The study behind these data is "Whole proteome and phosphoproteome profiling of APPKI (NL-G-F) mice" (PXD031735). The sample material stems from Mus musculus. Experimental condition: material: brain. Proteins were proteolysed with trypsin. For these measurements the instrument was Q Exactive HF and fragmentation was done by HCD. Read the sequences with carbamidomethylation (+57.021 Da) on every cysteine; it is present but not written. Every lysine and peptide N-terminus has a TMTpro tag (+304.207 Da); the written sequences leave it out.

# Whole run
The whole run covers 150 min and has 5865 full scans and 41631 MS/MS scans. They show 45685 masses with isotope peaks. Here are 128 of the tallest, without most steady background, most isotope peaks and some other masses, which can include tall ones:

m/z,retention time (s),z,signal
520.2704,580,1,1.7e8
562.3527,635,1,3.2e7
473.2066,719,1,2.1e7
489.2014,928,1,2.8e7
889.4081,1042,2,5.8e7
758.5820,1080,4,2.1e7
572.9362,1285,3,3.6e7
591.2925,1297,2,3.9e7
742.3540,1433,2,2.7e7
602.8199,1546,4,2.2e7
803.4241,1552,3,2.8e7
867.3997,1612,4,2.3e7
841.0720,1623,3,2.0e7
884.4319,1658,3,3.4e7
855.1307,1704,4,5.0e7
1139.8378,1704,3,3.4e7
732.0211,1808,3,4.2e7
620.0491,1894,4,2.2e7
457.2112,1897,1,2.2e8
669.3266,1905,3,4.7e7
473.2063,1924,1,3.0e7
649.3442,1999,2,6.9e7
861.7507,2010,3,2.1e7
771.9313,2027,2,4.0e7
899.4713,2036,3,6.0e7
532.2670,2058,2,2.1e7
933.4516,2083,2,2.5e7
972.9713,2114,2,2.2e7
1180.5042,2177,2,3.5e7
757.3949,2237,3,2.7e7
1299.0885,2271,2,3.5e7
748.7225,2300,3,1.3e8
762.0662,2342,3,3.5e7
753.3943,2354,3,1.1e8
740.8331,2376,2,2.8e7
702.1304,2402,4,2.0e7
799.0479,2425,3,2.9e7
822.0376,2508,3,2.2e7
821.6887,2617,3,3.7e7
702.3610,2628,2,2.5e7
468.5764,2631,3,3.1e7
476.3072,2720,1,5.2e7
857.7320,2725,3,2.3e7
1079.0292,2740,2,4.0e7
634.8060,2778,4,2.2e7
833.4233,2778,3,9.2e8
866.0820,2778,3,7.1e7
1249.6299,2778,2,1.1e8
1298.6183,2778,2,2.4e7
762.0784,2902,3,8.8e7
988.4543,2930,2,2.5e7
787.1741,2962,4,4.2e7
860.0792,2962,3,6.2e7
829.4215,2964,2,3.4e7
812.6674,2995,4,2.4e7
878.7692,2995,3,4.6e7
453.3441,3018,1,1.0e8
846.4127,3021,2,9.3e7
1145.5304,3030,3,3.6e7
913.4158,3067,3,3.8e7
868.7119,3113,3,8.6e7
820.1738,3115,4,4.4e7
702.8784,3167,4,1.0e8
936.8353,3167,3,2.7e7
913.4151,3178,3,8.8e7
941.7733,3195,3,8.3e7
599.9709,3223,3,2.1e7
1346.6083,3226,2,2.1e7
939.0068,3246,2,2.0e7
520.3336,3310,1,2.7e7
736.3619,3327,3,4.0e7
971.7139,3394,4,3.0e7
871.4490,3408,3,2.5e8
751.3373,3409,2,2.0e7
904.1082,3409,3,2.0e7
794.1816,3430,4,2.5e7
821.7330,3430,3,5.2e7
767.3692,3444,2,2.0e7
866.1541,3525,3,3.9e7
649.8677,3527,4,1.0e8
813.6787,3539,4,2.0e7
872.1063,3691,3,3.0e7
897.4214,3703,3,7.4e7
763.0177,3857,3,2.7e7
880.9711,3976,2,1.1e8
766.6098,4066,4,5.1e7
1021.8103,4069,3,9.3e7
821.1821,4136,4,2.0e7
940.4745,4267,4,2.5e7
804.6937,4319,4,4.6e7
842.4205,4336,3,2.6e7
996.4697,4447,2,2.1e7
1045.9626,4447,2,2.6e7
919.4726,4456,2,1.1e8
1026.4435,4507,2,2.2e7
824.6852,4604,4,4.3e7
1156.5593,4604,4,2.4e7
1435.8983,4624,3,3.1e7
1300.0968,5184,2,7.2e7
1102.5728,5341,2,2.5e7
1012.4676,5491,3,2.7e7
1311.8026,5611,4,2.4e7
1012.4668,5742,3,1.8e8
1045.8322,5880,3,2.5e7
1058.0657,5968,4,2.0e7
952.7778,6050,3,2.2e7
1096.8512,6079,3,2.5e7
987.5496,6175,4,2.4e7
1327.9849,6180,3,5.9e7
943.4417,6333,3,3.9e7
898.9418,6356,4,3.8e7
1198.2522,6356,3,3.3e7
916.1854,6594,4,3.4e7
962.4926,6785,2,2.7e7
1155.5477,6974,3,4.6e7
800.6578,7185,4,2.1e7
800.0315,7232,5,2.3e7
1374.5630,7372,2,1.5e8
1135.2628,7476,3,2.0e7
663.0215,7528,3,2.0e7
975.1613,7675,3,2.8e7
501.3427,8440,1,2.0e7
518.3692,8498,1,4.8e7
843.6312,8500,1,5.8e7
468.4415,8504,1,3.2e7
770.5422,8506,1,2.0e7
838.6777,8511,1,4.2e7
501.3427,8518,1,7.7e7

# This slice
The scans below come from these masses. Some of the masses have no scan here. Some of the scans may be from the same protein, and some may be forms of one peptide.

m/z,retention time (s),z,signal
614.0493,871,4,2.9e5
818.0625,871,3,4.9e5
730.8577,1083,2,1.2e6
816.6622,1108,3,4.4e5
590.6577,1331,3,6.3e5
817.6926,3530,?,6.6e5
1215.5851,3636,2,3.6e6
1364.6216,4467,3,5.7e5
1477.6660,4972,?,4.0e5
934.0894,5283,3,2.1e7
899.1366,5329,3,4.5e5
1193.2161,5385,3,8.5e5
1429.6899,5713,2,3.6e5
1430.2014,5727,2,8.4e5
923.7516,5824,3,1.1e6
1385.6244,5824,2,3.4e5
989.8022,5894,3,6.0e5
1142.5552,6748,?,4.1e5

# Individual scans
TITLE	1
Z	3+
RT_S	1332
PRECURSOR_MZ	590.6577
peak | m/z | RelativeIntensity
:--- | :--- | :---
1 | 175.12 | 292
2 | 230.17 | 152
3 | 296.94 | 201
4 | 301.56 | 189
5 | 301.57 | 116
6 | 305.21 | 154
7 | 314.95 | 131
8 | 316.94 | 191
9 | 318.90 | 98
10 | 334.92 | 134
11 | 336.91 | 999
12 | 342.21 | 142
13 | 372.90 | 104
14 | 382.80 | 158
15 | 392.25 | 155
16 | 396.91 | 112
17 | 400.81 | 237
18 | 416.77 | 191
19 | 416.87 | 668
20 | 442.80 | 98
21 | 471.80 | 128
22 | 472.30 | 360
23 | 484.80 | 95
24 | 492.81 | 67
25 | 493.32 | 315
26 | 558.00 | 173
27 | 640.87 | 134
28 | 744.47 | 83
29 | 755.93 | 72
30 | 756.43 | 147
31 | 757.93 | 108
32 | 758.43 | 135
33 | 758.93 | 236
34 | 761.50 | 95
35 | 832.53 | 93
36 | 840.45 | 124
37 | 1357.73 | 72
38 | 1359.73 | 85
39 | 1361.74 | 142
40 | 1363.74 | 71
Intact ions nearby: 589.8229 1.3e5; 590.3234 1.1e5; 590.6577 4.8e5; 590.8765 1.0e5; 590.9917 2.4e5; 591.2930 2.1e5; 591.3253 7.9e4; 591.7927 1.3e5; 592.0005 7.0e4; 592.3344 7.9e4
Candidates:
1. SHS[Phospho]LEAPGKR	good
Source protein: Disks large-associated protein 3 (Dlgap3, Q6PFD5)
Peak annotations: 175.12: y1, 416.77: y5(2+), 558.00: prec-H3PO4(3+), 392.25: b1, 305.21: whole tag, 640.87: y9-H3PO4(2+), 840.45: b5-H3PO4, 761.50: y4, 832.53: y5, 744.47: y4-NH3

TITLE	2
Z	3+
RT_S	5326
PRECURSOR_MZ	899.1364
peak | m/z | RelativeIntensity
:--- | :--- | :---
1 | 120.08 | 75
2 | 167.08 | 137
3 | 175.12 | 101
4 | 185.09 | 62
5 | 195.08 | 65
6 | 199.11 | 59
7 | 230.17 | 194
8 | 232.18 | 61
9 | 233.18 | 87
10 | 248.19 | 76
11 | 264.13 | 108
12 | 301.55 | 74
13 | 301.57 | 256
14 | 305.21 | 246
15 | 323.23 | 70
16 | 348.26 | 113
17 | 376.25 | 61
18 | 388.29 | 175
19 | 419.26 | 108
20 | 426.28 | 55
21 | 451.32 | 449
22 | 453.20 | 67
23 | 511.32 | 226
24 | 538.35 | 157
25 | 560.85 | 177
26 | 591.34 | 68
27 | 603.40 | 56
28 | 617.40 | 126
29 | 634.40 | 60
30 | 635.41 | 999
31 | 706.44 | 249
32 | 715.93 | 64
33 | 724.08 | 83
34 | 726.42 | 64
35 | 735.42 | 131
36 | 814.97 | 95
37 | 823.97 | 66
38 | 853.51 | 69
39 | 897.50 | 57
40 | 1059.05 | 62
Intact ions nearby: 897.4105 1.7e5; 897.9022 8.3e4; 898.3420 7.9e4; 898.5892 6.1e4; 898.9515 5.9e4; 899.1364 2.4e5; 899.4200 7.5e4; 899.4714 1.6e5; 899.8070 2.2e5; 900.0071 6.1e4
Candidates:
1. NKTS[Phospho]VISQS[Phospho]EFAPSK	tentative
2. NKTS[Phospho]VIS[Phospho]QSEFAPSK	speculative
3. NKT[Phospho]SVISQS[Phospho]EFAPSK	speculative
4. NKT[Phospho]SVIS[Phospho]QSEFAPSK	speculative
The peaks do not settle the modification site.
Source protein: Anillin (Anln, Q8K298)
Peak annotations (best match): 635.41: y3, 451.32: y1, 706.44: y4, 305.21: whole tag, 511.32: b4-H3PO4(2+), 560.85: b5-H3PO4(2+), 538.35: y2, 167.08: internal PS-H2O, 617.40: y3-H2O, 419.26: b1, 120.08: imm(F), 853.51: y5, 185.09: internal PS, 426.28: b2(2+)

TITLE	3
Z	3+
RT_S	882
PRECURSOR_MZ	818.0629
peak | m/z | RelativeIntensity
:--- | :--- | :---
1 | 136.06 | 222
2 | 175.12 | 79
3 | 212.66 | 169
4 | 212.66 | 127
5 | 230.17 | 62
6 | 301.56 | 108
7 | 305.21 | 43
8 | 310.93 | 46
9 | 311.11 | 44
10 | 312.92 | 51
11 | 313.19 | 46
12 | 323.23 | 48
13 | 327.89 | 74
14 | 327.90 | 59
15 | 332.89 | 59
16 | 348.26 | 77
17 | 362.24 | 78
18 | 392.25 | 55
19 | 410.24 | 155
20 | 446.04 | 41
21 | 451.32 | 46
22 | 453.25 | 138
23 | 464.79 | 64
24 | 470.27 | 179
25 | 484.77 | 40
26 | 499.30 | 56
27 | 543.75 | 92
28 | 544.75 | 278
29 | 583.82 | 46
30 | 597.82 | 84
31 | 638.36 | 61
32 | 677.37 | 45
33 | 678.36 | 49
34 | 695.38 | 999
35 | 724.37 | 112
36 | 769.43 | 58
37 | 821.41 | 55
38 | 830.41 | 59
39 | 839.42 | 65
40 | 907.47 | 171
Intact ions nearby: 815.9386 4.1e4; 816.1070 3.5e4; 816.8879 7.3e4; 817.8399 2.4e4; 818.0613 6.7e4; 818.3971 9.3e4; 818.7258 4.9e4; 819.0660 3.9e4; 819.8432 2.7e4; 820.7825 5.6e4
Candidates:
1. GHAGGQRPEPSS[Phospho]PDGPAPPTR	fair
2. GHAGGQRPEPS[Phospho]SPDGPAPPTR	speculative
The peaks do not settle the modification site.
Source protein: GTP-binding protein REM 2 (Rem2, Q8VEL9)
Peak annotations (best match): 695.38: y7, 470.27: y4, 907.47: y9, 453.25: y4-NH3, 724.37: b12-H3PO4(2+), 597.82: b9(2+), 175.12: y1, 362.24: b1, 638.36: y6, 830.41: b14-H3PO4(2+), 499.30: b2, 678.36: y7-NH3, 677.37: y7-H2O, 305.21: whole tag, 484.77: b7(2+)

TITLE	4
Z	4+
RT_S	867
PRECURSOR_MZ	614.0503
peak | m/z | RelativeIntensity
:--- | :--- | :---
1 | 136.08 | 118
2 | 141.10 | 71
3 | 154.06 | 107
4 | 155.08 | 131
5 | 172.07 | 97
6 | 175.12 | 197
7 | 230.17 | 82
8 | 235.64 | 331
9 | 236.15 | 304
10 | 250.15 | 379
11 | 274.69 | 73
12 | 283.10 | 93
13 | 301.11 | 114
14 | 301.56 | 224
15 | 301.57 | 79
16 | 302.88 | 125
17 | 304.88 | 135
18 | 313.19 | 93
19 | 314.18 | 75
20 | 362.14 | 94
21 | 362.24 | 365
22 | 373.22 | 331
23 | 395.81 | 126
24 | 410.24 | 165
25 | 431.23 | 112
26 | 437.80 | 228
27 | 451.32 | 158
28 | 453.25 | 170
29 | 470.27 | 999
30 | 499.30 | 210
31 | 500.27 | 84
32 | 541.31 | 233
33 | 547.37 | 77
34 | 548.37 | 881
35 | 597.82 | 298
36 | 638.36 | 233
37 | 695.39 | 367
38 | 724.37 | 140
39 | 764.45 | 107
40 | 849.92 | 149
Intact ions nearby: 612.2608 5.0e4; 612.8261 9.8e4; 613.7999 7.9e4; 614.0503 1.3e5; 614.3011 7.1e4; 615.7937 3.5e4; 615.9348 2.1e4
Candidates:
1. GHAGGQRPEPSS[Phospho]PDGPAPPTR via the M+1 peak	fair
2. GHAGGQRPEPS[Phospho]SPDGPAPPTR via the M+1 peak	speculative
The peaks do not settle the modification site.
Source protein: GTP-binding protein REM 2 (Rem2, Q8VEL9)
Peak annotations (best match): 470.27: y4, 250.15: b2(2+), 695.39: y7, 362.24: b1, 235.64: y4(2+), 373.22: y3, 597.82: b9(2+), 541.31: y5, 638.36: y6, 499.30: b2, 175.12: y1, 453.25: y4-NH3, 724.37: b12-H3PO4(2+), 155.08: internal GP, 431.23: b10(3+), 314.18: b4(2+)

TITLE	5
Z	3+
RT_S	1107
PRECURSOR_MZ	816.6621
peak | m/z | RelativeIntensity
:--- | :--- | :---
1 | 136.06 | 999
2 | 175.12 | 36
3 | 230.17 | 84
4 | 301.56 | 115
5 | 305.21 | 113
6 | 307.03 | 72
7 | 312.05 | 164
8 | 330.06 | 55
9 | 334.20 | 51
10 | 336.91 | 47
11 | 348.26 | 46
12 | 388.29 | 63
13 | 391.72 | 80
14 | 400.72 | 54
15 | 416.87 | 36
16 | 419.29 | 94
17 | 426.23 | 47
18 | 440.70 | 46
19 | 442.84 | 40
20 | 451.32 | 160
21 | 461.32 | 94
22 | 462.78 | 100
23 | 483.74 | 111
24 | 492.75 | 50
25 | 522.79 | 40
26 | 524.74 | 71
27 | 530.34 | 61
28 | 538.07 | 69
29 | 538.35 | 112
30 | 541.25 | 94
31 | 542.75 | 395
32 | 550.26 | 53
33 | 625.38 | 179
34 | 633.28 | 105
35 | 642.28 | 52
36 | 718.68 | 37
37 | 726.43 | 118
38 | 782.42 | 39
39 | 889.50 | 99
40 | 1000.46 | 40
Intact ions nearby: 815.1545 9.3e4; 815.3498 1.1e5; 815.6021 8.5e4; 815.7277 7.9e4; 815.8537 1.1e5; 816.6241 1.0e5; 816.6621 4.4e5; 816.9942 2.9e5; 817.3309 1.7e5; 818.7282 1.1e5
Candidates:
1. RS[Phospho]HDSDDS[Phospho]DY[Phospho]TSSK	good
2. RS[Phospho]HDS[Phospho]DDS[Phospho]DYTSSK	speculative
The peaks do not settle the modification site.
Source protein: G patch domain-containing protein 8 (Gpatch8, A2A6A1)
Peak annotations (best match): 542.75: y6(2+), 625.38: y3, 451.32: y1, 726.43: y4, 305.21: whole tag, 538.35: y2, 461.32: b1, 391.72: b4-H3PO4(2+), 530.34: b2-H3PO4, 550.26: b7-H3PO4(2+), 334.20: b3-H3PO4(2+), 492.75: b6-H3PO4(2+), 440.70: b4(2+), 782.42: b4-H3PO4

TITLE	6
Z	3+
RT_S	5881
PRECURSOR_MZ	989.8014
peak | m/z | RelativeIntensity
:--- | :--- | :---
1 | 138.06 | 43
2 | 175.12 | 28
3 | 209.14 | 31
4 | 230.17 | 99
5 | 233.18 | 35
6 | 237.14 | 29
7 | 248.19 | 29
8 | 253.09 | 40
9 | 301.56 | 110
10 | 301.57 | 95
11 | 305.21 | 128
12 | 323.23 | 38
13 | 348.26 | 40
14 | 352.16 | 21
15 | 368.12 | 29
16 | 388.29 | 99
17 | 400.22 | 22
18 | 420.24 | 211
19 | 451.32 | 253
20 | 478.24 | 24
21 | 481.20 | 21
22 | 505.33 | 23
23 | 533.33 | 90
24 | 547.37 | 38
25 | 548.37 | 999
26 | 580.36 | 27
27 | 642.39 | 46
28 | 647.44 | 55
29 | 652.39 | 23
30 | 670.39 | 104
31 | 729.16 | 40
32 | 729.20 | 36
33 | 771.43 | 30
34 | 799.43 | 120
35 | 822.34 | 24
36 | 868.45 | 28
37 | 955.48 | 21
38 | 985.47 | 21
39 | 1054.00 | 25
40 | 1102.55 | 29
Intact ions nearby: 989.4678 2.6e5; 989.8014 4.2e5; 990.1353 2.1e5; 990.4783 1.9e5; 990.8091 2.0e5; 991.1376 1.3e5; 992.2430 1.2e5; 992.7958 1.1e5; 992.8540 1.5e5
Candidates:
1. DLHESS[Phospho]FSLSGS[Phospho]QIDDHVPK via the M+1 peak	speculative
2. DLHESS[Phospho]FSLS[Phospho]GSQIDDHVPK via the M+1 peak	speculative
3. DLHES[Phospho]SFSLSGS[Phospho]QIDDHVPK via the M+1 peak	speculative
4. DLHESS[Phospho]FS[Phospho]LSGSQIDDHVPK via the M+1 peak	speculative
The peaks do not settle the modification site.
Source protein: Dihydropyrimidinase-related protein 5 (Dpysl5, Q9EQF6), if the peptide is right
Peak annotations (best match): 548.37: y2, 451.32: y1, 420.24: b1, 305.21: whole tag, 799.43: b4, 670.39: b3, 533.33: b2, 647.44: y3, 642.39: a3, 253.09: internal DH, 209.14: internal HV-CO, 771.43: a4, 368.12: internal DDH, 237.14: internal HV, 1102.55: b7-H3PO4, 868.45: b5-H2O, 478.24: b6-H3PO4(2+), 505.33: a2, 400.22: b4(2+), 481.20: internal IDDH, 955.48: b6-H3PO4, 352.16: internal DHV

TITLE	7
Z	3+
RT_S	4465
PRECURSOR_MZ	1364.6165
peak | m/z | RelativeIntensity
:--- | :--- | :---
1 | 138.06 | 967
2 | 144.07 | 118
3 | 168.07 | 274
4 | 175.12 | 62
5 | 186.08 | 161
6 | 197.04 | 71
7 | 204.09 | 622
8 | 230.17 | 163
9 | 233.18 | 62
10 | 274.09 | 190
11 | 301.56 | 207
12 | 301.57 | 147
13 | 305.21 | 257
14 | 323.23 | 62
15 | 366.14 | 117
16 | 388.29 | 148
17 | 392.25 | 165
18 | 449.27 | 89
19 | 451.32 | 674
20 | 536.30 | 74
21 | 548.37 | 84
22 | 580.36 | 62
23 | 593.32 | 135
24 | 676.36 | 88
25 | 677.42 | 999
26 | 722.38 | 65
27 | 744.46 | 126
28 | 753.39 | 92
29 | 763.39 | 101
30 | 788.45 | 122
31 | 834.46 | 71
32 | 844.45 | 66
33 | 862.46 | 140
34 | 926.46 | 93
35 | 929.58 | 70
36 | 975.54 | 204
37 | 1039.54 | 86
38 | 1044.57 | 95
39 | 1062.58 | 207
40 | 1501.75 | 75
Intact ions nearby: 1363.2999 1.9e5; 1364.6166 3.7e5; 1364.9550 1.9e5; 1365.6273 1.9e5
Candidates:
1. SGSGM[Oxidation]SVIS[Phospho]SSSVDQRLPEEPSS[Phospho]EDEQQPEK via the M+1 peak	speculative
2. SGSGM[Oxidation]SVISS[Phospho]SSVDQRLPEEPSS[Phospho]EDEQQPEK via the M+1 peak	speculative
3. SGSGM[Oxidation]SVIS[Phospho]SSSVDQRLPEEPS[Phospho]SEDEQQPEK via the M+1 peak	speculative
4. SGSGM[Oxidation]SVISS[Phospho]SSVDQRLPEEPS[Phospho]SEDEQQPEK via the M+1 peak	speculative
The peaks do not settle the modification site.
Source protein: Intersectin-1 (Itsn1, Q9Z0R4), if the peptide is right
Peak annotations (best match): 677.42: y3, 451.32: y1, 305.21: whole tag, 1062.58: y6, 975.54: b8-CH4SO, 392.25: b1, 862.46: b7-CH4SO, 593.32: b4, 788.45: y4-NH3, 763.39: b6-CH4SO, 1044.57: y6-H2O, 926.46: b7, 449.27: b2, 676.36: b5-CH4SO, 1039.54: b8, 536.30: b3, 580.36: y2

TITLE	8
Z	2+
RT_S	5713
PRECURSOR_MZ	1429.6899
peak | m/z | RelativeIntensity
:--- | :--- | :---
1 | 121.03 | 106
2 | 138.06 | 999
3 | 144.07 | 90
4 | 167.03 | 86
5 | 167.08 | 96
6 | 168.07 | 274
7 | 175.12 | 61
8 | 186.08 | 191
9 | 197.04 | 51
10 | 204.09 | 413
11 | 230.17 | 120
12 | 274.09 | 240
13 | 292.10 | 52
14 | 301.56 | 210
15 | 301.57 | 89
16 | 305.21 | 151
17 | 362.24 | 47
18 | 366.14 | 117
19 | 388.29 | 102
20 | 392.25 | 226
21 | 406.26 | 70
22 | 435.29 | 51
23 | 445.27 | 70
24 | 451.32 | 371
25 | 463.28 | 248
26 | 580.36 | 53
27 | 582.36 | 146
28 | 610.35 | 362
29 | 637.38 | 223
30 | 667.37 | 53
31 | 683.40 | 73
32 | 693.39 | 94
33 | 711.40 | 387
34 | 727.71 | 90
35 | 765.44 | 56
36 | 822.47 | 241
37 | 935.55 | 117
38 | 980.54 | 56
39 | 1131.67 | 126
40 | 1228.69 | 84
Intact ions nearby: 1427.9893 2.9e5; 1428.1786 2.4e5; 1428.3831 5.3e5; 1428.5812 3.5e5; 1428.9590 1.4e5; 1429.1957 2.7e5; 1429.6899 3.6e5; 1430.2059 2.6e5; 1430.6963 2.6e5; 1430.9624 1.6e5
Candidates:
1. SAFTPATATGSS[Phospho]PS[Phospho]PVLGQGEK	speculative
2. SAFTPATAT[Phospho]GSSPS[Phospho]PVLGQGEK	speculative
3. SAFTPATATGS[Phospho]SPS[Phospho]PVLGQGEK	speculative
4. SAFTPATAT[Phospho]GSS[Phospho]PSPVLGQGEK	speculative
The peaks do not settle the modification site.
Source protein: Intersectin-1 (Itsn1, Q9Z0R4), if the peptide is right
Peak annotations (best match): 711.40: b4, 451.32: y1, 610.35: b3, 463.28: b2, 822.47: y5, 392.25: b1, 637.38: y3, 305.21: whole tag, 582.36: a3, 1131.67: y8, 935.55: y6, 693.39: b4-H2O, 683.40: a4, 445.27: b2-H2O, 980.54: b7, 765.44: y4, 580.36: y2, 435.29: a2

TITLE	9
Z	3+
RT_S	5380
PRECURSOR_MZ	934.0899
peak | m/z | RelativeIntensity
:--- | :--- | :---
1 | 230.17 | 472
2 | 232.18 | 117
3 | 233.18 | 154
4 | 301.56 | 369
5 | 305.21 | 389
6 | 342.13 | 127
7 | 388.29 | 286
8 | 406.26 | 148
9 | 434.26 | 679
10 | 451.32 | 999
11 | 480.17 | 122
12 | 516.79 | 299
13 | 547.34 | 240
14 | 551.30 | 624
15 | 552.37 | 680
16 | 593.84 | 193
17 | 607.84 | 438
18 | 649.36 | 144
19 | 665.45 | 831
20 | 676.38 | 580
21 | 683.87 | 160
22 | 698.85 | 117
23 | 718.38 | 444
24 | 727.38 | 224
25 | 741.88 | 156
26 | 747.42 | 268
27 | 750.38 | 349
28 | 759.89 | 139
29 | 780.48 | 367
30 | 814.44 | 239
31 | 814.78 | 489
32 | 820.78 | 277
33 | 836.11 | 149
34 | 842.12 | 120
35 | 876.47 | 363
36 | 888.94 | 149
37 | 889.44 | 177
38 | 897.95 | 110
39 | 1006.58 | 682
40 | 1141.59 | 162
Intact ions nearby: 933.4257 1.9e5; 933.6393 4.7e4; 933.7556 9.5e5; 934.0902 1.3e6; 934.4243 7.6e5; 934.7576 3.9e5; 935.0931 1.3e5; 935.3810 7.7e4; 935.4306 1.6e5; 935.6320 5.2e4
Candidates: no reliable match

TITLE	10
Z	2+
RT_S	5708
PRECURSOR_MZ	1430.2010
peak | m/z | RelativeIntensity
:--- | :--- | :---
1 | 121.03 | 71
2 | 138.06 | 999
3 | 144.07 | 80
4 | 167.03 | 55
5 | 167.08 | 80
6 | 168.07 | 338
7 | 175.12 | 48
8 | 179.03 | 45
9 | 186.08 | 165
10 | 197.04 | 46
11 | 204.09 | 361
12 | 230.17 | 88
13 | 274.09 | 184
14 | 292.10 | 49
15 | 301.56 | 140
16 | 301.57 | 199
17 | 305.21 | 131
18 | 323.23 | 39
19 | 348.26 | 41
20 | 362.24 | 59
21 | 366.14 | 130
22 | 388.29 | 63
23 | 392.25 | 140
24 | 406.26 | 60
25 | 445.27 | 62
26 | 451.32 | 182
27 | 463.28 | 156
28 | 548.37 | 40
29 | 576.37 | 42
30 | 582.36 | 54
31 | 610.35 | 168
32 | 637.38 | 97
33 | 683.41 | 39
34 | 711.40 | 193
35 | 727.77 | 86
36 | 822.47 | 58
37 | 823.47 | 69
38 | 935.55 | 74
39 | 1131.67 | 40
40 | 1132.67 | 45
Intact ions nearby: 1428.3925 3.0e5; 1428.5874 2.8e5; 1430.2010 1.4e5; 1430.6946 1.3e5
Candidates:
1. SAFTPATATGSS[Phospho]PS[Phospho]PVLGQGEK via the M+1 peak	speculative
2. SAFTPAT[Phospho]ATGSSPS[Phospho]PVLGQGEK via the M+1 peak	speculative
3. SAFTPAT[Phospho]ATGSS[Phospho]PSPVLGQGEK via the M+1 peak	speculative
4. SAFTPATAT[Phospho]GSSPS[Phospho]PVLGQGEK via the M+1 peak	speculative
The peaks do not settle the modification site.
Source protein: Intersectin-1 (Itsn1, Q9Z0R4), if the peptide is right
Peak annotations (best match): 711.40: b4, 451.32: y1, 610.35: b3, 463.28: b2, 392.25: b1, 305.21: whole tag, 637.38: y3, 935.55: y6, 823.47: y5 13C, 445.27: b2-H2O, 822.47: y5, 582.36: a3, 1132.67: y8 13C, 1131.67: y8, 683.41: a4

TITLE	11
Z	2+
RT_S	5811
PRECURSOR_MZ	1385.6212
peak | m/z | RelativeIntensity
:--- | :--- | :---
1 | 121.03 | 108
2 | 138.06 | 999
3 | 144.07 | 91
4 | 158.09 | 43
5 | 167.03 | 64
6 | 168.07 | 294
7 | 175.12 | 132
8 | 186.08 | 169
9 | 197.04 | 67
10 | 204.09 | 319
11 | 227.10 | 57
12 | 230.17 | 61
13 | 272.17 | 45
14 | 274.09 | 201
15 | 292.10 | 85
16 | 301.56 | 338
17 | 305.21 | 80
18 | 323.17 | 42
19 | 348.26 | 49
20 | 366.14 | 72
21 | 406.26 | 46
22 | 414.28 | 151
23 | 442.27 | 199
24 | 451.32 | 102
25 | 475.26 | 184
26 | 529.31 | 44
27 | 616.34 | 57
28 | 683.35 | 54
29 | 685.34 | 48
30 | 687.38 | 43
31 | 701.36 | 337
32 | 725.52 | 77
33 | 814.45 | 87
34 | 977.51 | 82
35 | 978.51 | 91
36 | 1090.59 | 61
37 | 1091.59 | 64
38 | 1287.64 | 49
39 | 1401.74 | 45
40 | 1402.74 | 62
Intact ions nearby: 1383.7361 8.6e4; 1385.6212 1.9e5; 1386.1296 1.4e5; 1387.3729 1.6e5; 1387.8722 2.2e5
Candidates:
1. HSSATES[Phospho]ADS[Phospho]IEIYIPEAQTR via the M+1 peak	tentative
2. HSSAT[Phospho]ESADS[Phospho]IEIYIPEAQTR via the M+1 peak	tentative
The peaks do not settle the modification site.
Source protein: Disks large-associated protein 3 (Dlgap3, Q6PFD5)
Peak annotations (best match): 701.36: y6, 442.27: b1, 475.26: y4, 414.28: a1, 175.12: y1, 978.51: y8 13C, 814.45: y7, 977.51: y8, 305.21: whole tag, 1091.59: y9 13C, 1402.74: y12-H3PO4 13C, 1090.59: y9, 616.34: b3, 683.35: y6-H2O, 1401.74: y12-H3PO4, 529.31: b2, 687.38: b4, 158.09: y1-NH3

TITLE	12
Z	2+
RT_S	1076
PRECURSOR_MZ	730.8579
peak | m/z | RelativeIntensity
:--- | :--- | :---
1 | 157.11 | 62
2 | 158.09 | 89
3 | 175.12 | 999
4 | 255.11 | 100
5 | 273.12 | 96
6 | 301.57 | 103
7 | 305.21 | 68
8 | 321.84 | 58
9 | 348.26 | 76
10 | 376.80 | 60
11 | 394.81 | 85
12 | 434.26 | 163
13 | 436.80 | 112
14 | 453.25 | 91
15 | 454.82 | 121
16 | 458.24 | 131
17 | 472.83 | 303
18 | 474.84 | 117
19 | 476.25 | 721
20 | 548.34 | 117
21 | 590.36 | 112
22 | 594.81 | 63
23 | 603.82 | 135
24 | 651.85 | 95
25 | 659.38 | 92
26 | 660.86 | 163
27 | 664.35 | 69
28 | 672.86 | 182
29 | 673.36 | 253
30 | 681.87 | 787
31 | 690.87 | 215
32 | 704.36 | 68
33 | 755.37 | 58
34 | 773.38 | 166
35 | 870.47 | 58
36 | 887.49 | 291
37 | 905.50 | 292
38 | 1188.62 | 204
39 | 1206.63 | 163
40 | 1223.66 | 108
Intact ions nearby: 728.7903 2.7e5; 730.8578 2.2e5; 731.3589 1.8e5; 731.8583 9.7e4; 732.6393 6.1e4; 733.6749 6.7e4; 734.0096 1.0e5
Candidates:
1. ERS[Phospho]LDSVDR	tentative
2. ERSLDS[Phospho]VDR	tentative
The peaks do not settle the modification site.
Source protein: Disks large-associated protein 3 (Dlgap3, Q6PFD5)
Peak annotations (best match): 175.12: y1, 681.87: prec-H3PO4(2+), 476.25: y4, 887.49: b5-H3PO4, 1188.62: b8-H3PO4, 773.38: y7-H3PO4, 434.26: b1, 458.24: y4-H2O, 590.36: b2, 273.12: y2-NH3, 659.38: b3-H3PO4, 158.09: y1-NH3, 305.21: whole tag, 704.36: y6, 594.81: b8-H3PO4(2+), 157.11: y1-H2O

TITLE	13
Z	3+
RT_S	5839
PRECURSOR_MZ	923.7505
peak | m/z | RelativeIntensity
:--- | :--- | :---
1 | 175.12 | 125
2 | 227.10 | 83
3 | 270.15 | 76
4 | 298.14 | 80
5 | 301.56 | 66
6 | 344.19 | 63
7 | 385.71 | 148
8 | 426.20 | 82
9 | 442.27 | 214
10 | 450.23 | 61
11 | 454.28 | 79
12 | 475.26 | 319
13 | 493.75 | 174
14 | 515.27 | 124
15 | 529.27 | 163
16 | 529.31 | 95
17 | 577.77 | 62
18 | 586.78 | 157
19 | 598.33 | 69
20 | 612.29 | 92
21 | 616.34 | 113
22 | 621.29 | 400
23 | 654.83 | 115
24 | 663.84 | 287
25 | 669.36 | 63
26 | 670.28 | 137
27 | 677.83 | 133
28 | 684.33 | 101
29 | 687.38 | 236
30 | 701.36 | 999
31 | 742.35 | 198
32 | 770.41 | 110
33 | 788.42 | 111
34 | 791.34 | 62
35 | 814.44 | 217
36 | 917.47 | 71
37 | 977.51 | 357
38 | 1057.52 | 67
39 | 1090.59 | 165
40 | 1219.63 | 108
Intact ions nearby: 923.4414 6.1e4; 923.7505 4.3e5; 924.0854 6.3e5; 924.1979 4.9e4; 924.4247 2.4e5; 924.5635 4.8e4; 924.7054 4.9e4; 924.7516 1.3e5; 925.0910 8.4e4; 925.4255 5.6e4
Candidates:
1. HSSATES[Phospho]ADS[Phospho]IEIYIPEAQTR	fair
2. HSSAT[Phospho]ESADS[Phospho]IEIYIPEAQTR	speculative
The peaks do not settle the modification site.
Source protein: Disks large-associated protein 3 (Dlgap3, Q6PFD5)
Peak annotations (best match): 701.36: y6, 977.51: y8, 475.26: y4, 687.38: b4, 814.44: y7, 442.27: b1, 493.75: b7-H3PO4(2+), 1090.59: y9, 529.27: b8-H3PO4(2+), 586.78: b9-H3PO4(2+), 385.71: b5-H2O(2+), 670.28: b10-H3PO4(2+), 175.12: y1, 616.34: b3, 788.42: b5, 770.41: b5-H2O, 1219.63: y10, 684.33: y6-NH3, 529.31: b2, 227.10: internal PE, 426.20: internal PEAQ, 298.14: internal PEA, 917.47: b6, 598.33: b3-H2O, 1057.52: b8-H3PO4, 344.19: b4(2+), 669.36: b4-H2O, 791.34: b12-H3PO4(2+), 450.23: b6-H2O(2+)

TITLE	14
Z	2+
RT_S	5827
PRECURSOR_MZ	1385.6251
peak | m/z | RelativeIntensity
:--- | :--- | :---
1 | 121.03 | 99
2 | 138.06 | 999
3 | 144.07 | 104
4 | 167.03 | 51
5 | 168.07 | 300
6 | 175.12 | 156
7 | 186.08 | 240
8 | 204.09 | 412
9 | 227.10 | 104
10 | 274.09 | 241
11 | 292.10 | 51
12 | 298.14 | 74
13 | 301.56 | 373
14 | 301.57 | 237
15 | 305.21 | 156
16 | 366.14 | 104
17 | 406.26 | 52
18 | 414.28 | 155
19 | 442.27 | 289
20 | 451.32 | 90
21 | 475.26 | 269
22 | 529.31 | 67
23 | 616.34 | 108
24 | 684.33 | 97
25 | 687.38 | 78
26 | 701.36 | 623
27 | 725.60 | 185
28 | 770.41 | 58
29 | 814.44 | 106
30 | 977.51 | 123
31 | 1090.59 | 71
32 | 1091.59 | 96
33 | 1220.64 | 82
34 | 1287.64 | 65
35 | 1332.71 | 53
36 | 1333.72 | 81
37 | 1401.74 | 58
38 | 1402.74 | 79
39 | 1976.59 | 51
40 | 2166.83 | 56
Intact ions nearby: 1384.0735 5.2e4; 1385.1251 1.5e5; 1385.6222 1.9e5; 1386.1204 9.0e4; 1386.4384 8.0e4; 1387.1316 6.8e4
Candidates:
1. HSSAT[Phospho]ESADS[Phospho]IEIYIPEAQTR via the M+1 peak	tentative
2. HSSATES[Phospho]ADS[Phospho]IEIYIPEAQTR via the M+1 peak	tentative
3. HSSAT[Phospho]ES[Phospho]ADSIEIYIPEAQTR via the M+1 peak	speculative
The peaks do not settle the modification site.
Source protein: Disks large-associated protein 3 (Dlgap3, Q6PFD5)
Peak annotations (best match): 701.36: y6, 442.27: b1, 475.26: y4, 305.21: whole tag, 175.12: y1, 414.28: a1, 977.51: y8, 616.34: b3, 814.44: y7, 684.33: y6-NH3, 1091.59: y9 13C, 1333.72: y11 13C, 1402.74: y12-H3PO4 13C, 687.38: b4, 298.14: internal PEA, 1090.59: y9, 529.31: b2, 1401.74: y12-H3PO4, 770.41: b5-H3PO4, 1332.71: y11

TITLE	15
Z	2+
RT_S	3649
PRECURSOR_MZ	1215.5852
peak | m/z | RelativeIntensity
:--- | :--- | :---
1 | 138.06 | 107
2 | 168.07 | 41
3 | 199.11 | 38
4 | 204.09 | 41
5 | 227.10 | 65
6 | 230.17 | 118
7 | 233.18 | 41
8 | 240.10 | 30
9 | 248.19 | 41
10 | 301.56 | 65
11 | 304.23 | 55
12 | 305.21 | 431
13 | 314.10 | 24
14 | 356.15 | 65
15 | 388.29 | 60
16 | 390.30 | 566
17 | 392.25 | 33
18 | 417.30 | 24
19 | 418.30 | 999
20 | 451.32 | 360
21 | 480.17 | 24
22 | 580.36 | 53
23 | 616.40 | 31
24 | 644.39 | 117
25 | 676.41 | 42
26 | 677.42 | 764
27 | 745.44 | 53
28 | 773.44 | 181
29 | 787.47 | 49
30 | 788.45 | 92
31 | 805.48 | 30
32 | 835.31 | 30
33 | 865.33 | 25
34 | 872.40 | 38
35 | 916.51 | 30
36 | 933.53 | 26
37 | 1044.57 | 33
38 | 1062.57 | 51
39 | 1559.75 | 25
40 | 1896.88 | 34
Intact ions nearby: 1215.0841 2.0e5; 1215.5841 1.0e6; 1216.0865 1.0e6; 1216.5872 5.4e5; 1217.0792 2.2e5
Candidates:
1. LPEEPSS[Phospho]EDEQQPEK	tentative
2. LPEEPS[Phospho]SEDEQQPEK	tentative
The peaks do not settle the modification site.
Source protein: Intersectin-1 (Itsn1, Q9Z0R4)
Peak annotations (best match): 418.30: b1, 677.42: y3, 390.30: a1, 305.21: whole tag, 451.32: y1, 773.44: b4, 644.39: b3, 788.45: y4-NH3, 227.10: internal PE, 356.15: internal PEE, 745.44: a4, 580.36: y2, 1062.57: y6, 787.47: y4-H2O, 199.11: internal PE-CO, 1044.57: y6-H2O, 616.40: a3, 916.51: y5-NH3, 805.48: y4, 933.53: y5, 1559.75: y11-H3PO4

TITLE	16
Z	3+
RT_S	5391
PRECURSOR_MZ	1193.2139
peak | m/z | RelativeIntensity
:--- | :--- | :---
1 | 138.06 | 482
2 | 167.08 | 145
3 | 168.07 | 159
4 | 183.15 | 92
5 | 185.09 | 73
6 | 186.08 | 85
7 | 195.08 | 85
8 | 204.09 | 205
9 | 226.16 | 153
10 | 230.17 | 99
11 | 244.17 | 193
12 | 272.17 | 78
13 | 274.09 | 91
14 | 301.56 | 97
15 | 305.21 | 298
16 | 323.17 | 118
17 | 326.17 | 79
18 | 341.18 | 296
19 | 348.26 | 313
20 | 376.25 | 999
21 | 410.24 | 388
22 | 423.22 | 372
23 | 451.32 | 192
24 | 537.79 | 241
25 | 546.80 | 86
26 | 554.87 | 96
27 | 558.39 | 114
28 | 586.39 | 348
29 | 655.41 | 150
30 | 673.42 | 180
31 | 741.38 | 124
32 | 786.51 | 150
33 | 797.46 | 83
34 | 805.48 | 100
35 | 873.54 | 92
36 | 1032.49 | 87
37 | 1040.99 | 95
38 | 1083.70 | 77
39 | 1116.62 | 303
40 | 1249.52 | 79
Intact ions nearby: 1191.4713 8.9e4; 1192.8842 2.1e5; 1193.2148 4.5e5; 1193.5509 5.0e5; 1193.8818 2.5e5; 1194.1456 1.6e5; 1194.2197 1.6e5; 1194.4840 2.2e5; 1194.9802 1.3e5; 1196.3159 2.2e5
Candidates: no peptide assigned

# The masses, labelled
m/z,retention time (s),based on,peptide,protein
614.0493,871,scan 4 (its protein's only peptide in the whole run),GHAGGQRPEPSS[Phospho]PDGPAPPTR via the M+1 peak (site uncertain),Rem2 (rests on one peptide)
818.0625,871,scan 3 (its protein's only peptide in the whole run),GHAGGQRPEPSS[Phospho]PDGPAPPTR (site uncertain),Rem2 (rests on one peptide)
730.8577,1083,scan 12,ERS[Phospho]LDSVDR (site uncertain),Dlgap3
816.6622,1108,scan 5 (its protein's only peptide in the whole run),RS[Phospho]HDSDDS[Phospho]DY[Phospho]TSSK (site uncertain),Gpatch8 (rests on one peptide)
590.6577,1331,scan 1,SHS[Phospho]LEAPGKR,Dlgap3
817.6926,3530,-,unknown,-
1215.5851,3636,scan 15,LPEEPSS[Phospho]EDEQQPEK (site uncertain),Itsn1
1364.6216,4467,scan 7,SGSGM[Oxidation]SVIS[Phospho]SSSVDQRLPEEPSS[Phospho]EDEQQPEK via the M+1 peak (only a guess),"Itsn1, if the peptide is right"
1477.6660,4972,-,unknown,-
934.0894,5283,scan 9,unknown,-
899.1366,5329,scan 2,NKTS[Phospho]VISQS[Phospho]EFAPSK (site uncertain),Anln
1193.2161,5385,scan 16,unknown,-
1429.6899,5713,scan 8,SAFTPATATGSS[Phospho]PS[Phospho]PVLGQGEK (only a guess),"Itsn1, if the peptide is right"
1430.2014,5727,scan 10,SAFTPATATGSS[Phospho]PS[Phospho]PVLGQGEK via the M+1 peak (only a guess),"Itsn1, if the peptide is right"
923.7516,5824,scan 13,HSSATES[Phospho]ADS[Phospho]IEIYIPEAQTR (site uncertain),Dlgap3
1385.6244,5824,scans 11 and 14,HSSATES[Phospho]ADS[Phospho]IEIYIPEAQTR via the M+1 peak (site uncertain),Dlgap3
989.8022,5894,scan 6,DLHESS[Phospho]FSLSGS[Phospho]QIDDHVPK via the M+1 peak (only a guess),"Dpysl5, if the peptide is right"
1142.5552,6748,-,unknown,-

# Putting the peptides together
- Scans 1, 11, 12, 13 and 14: 3 peptides of Disks large-associated protein 3 (Dlgap3, Q6PFD5). These scans cover residues 183-192, 928-936 and 956-976 of its 977 residues.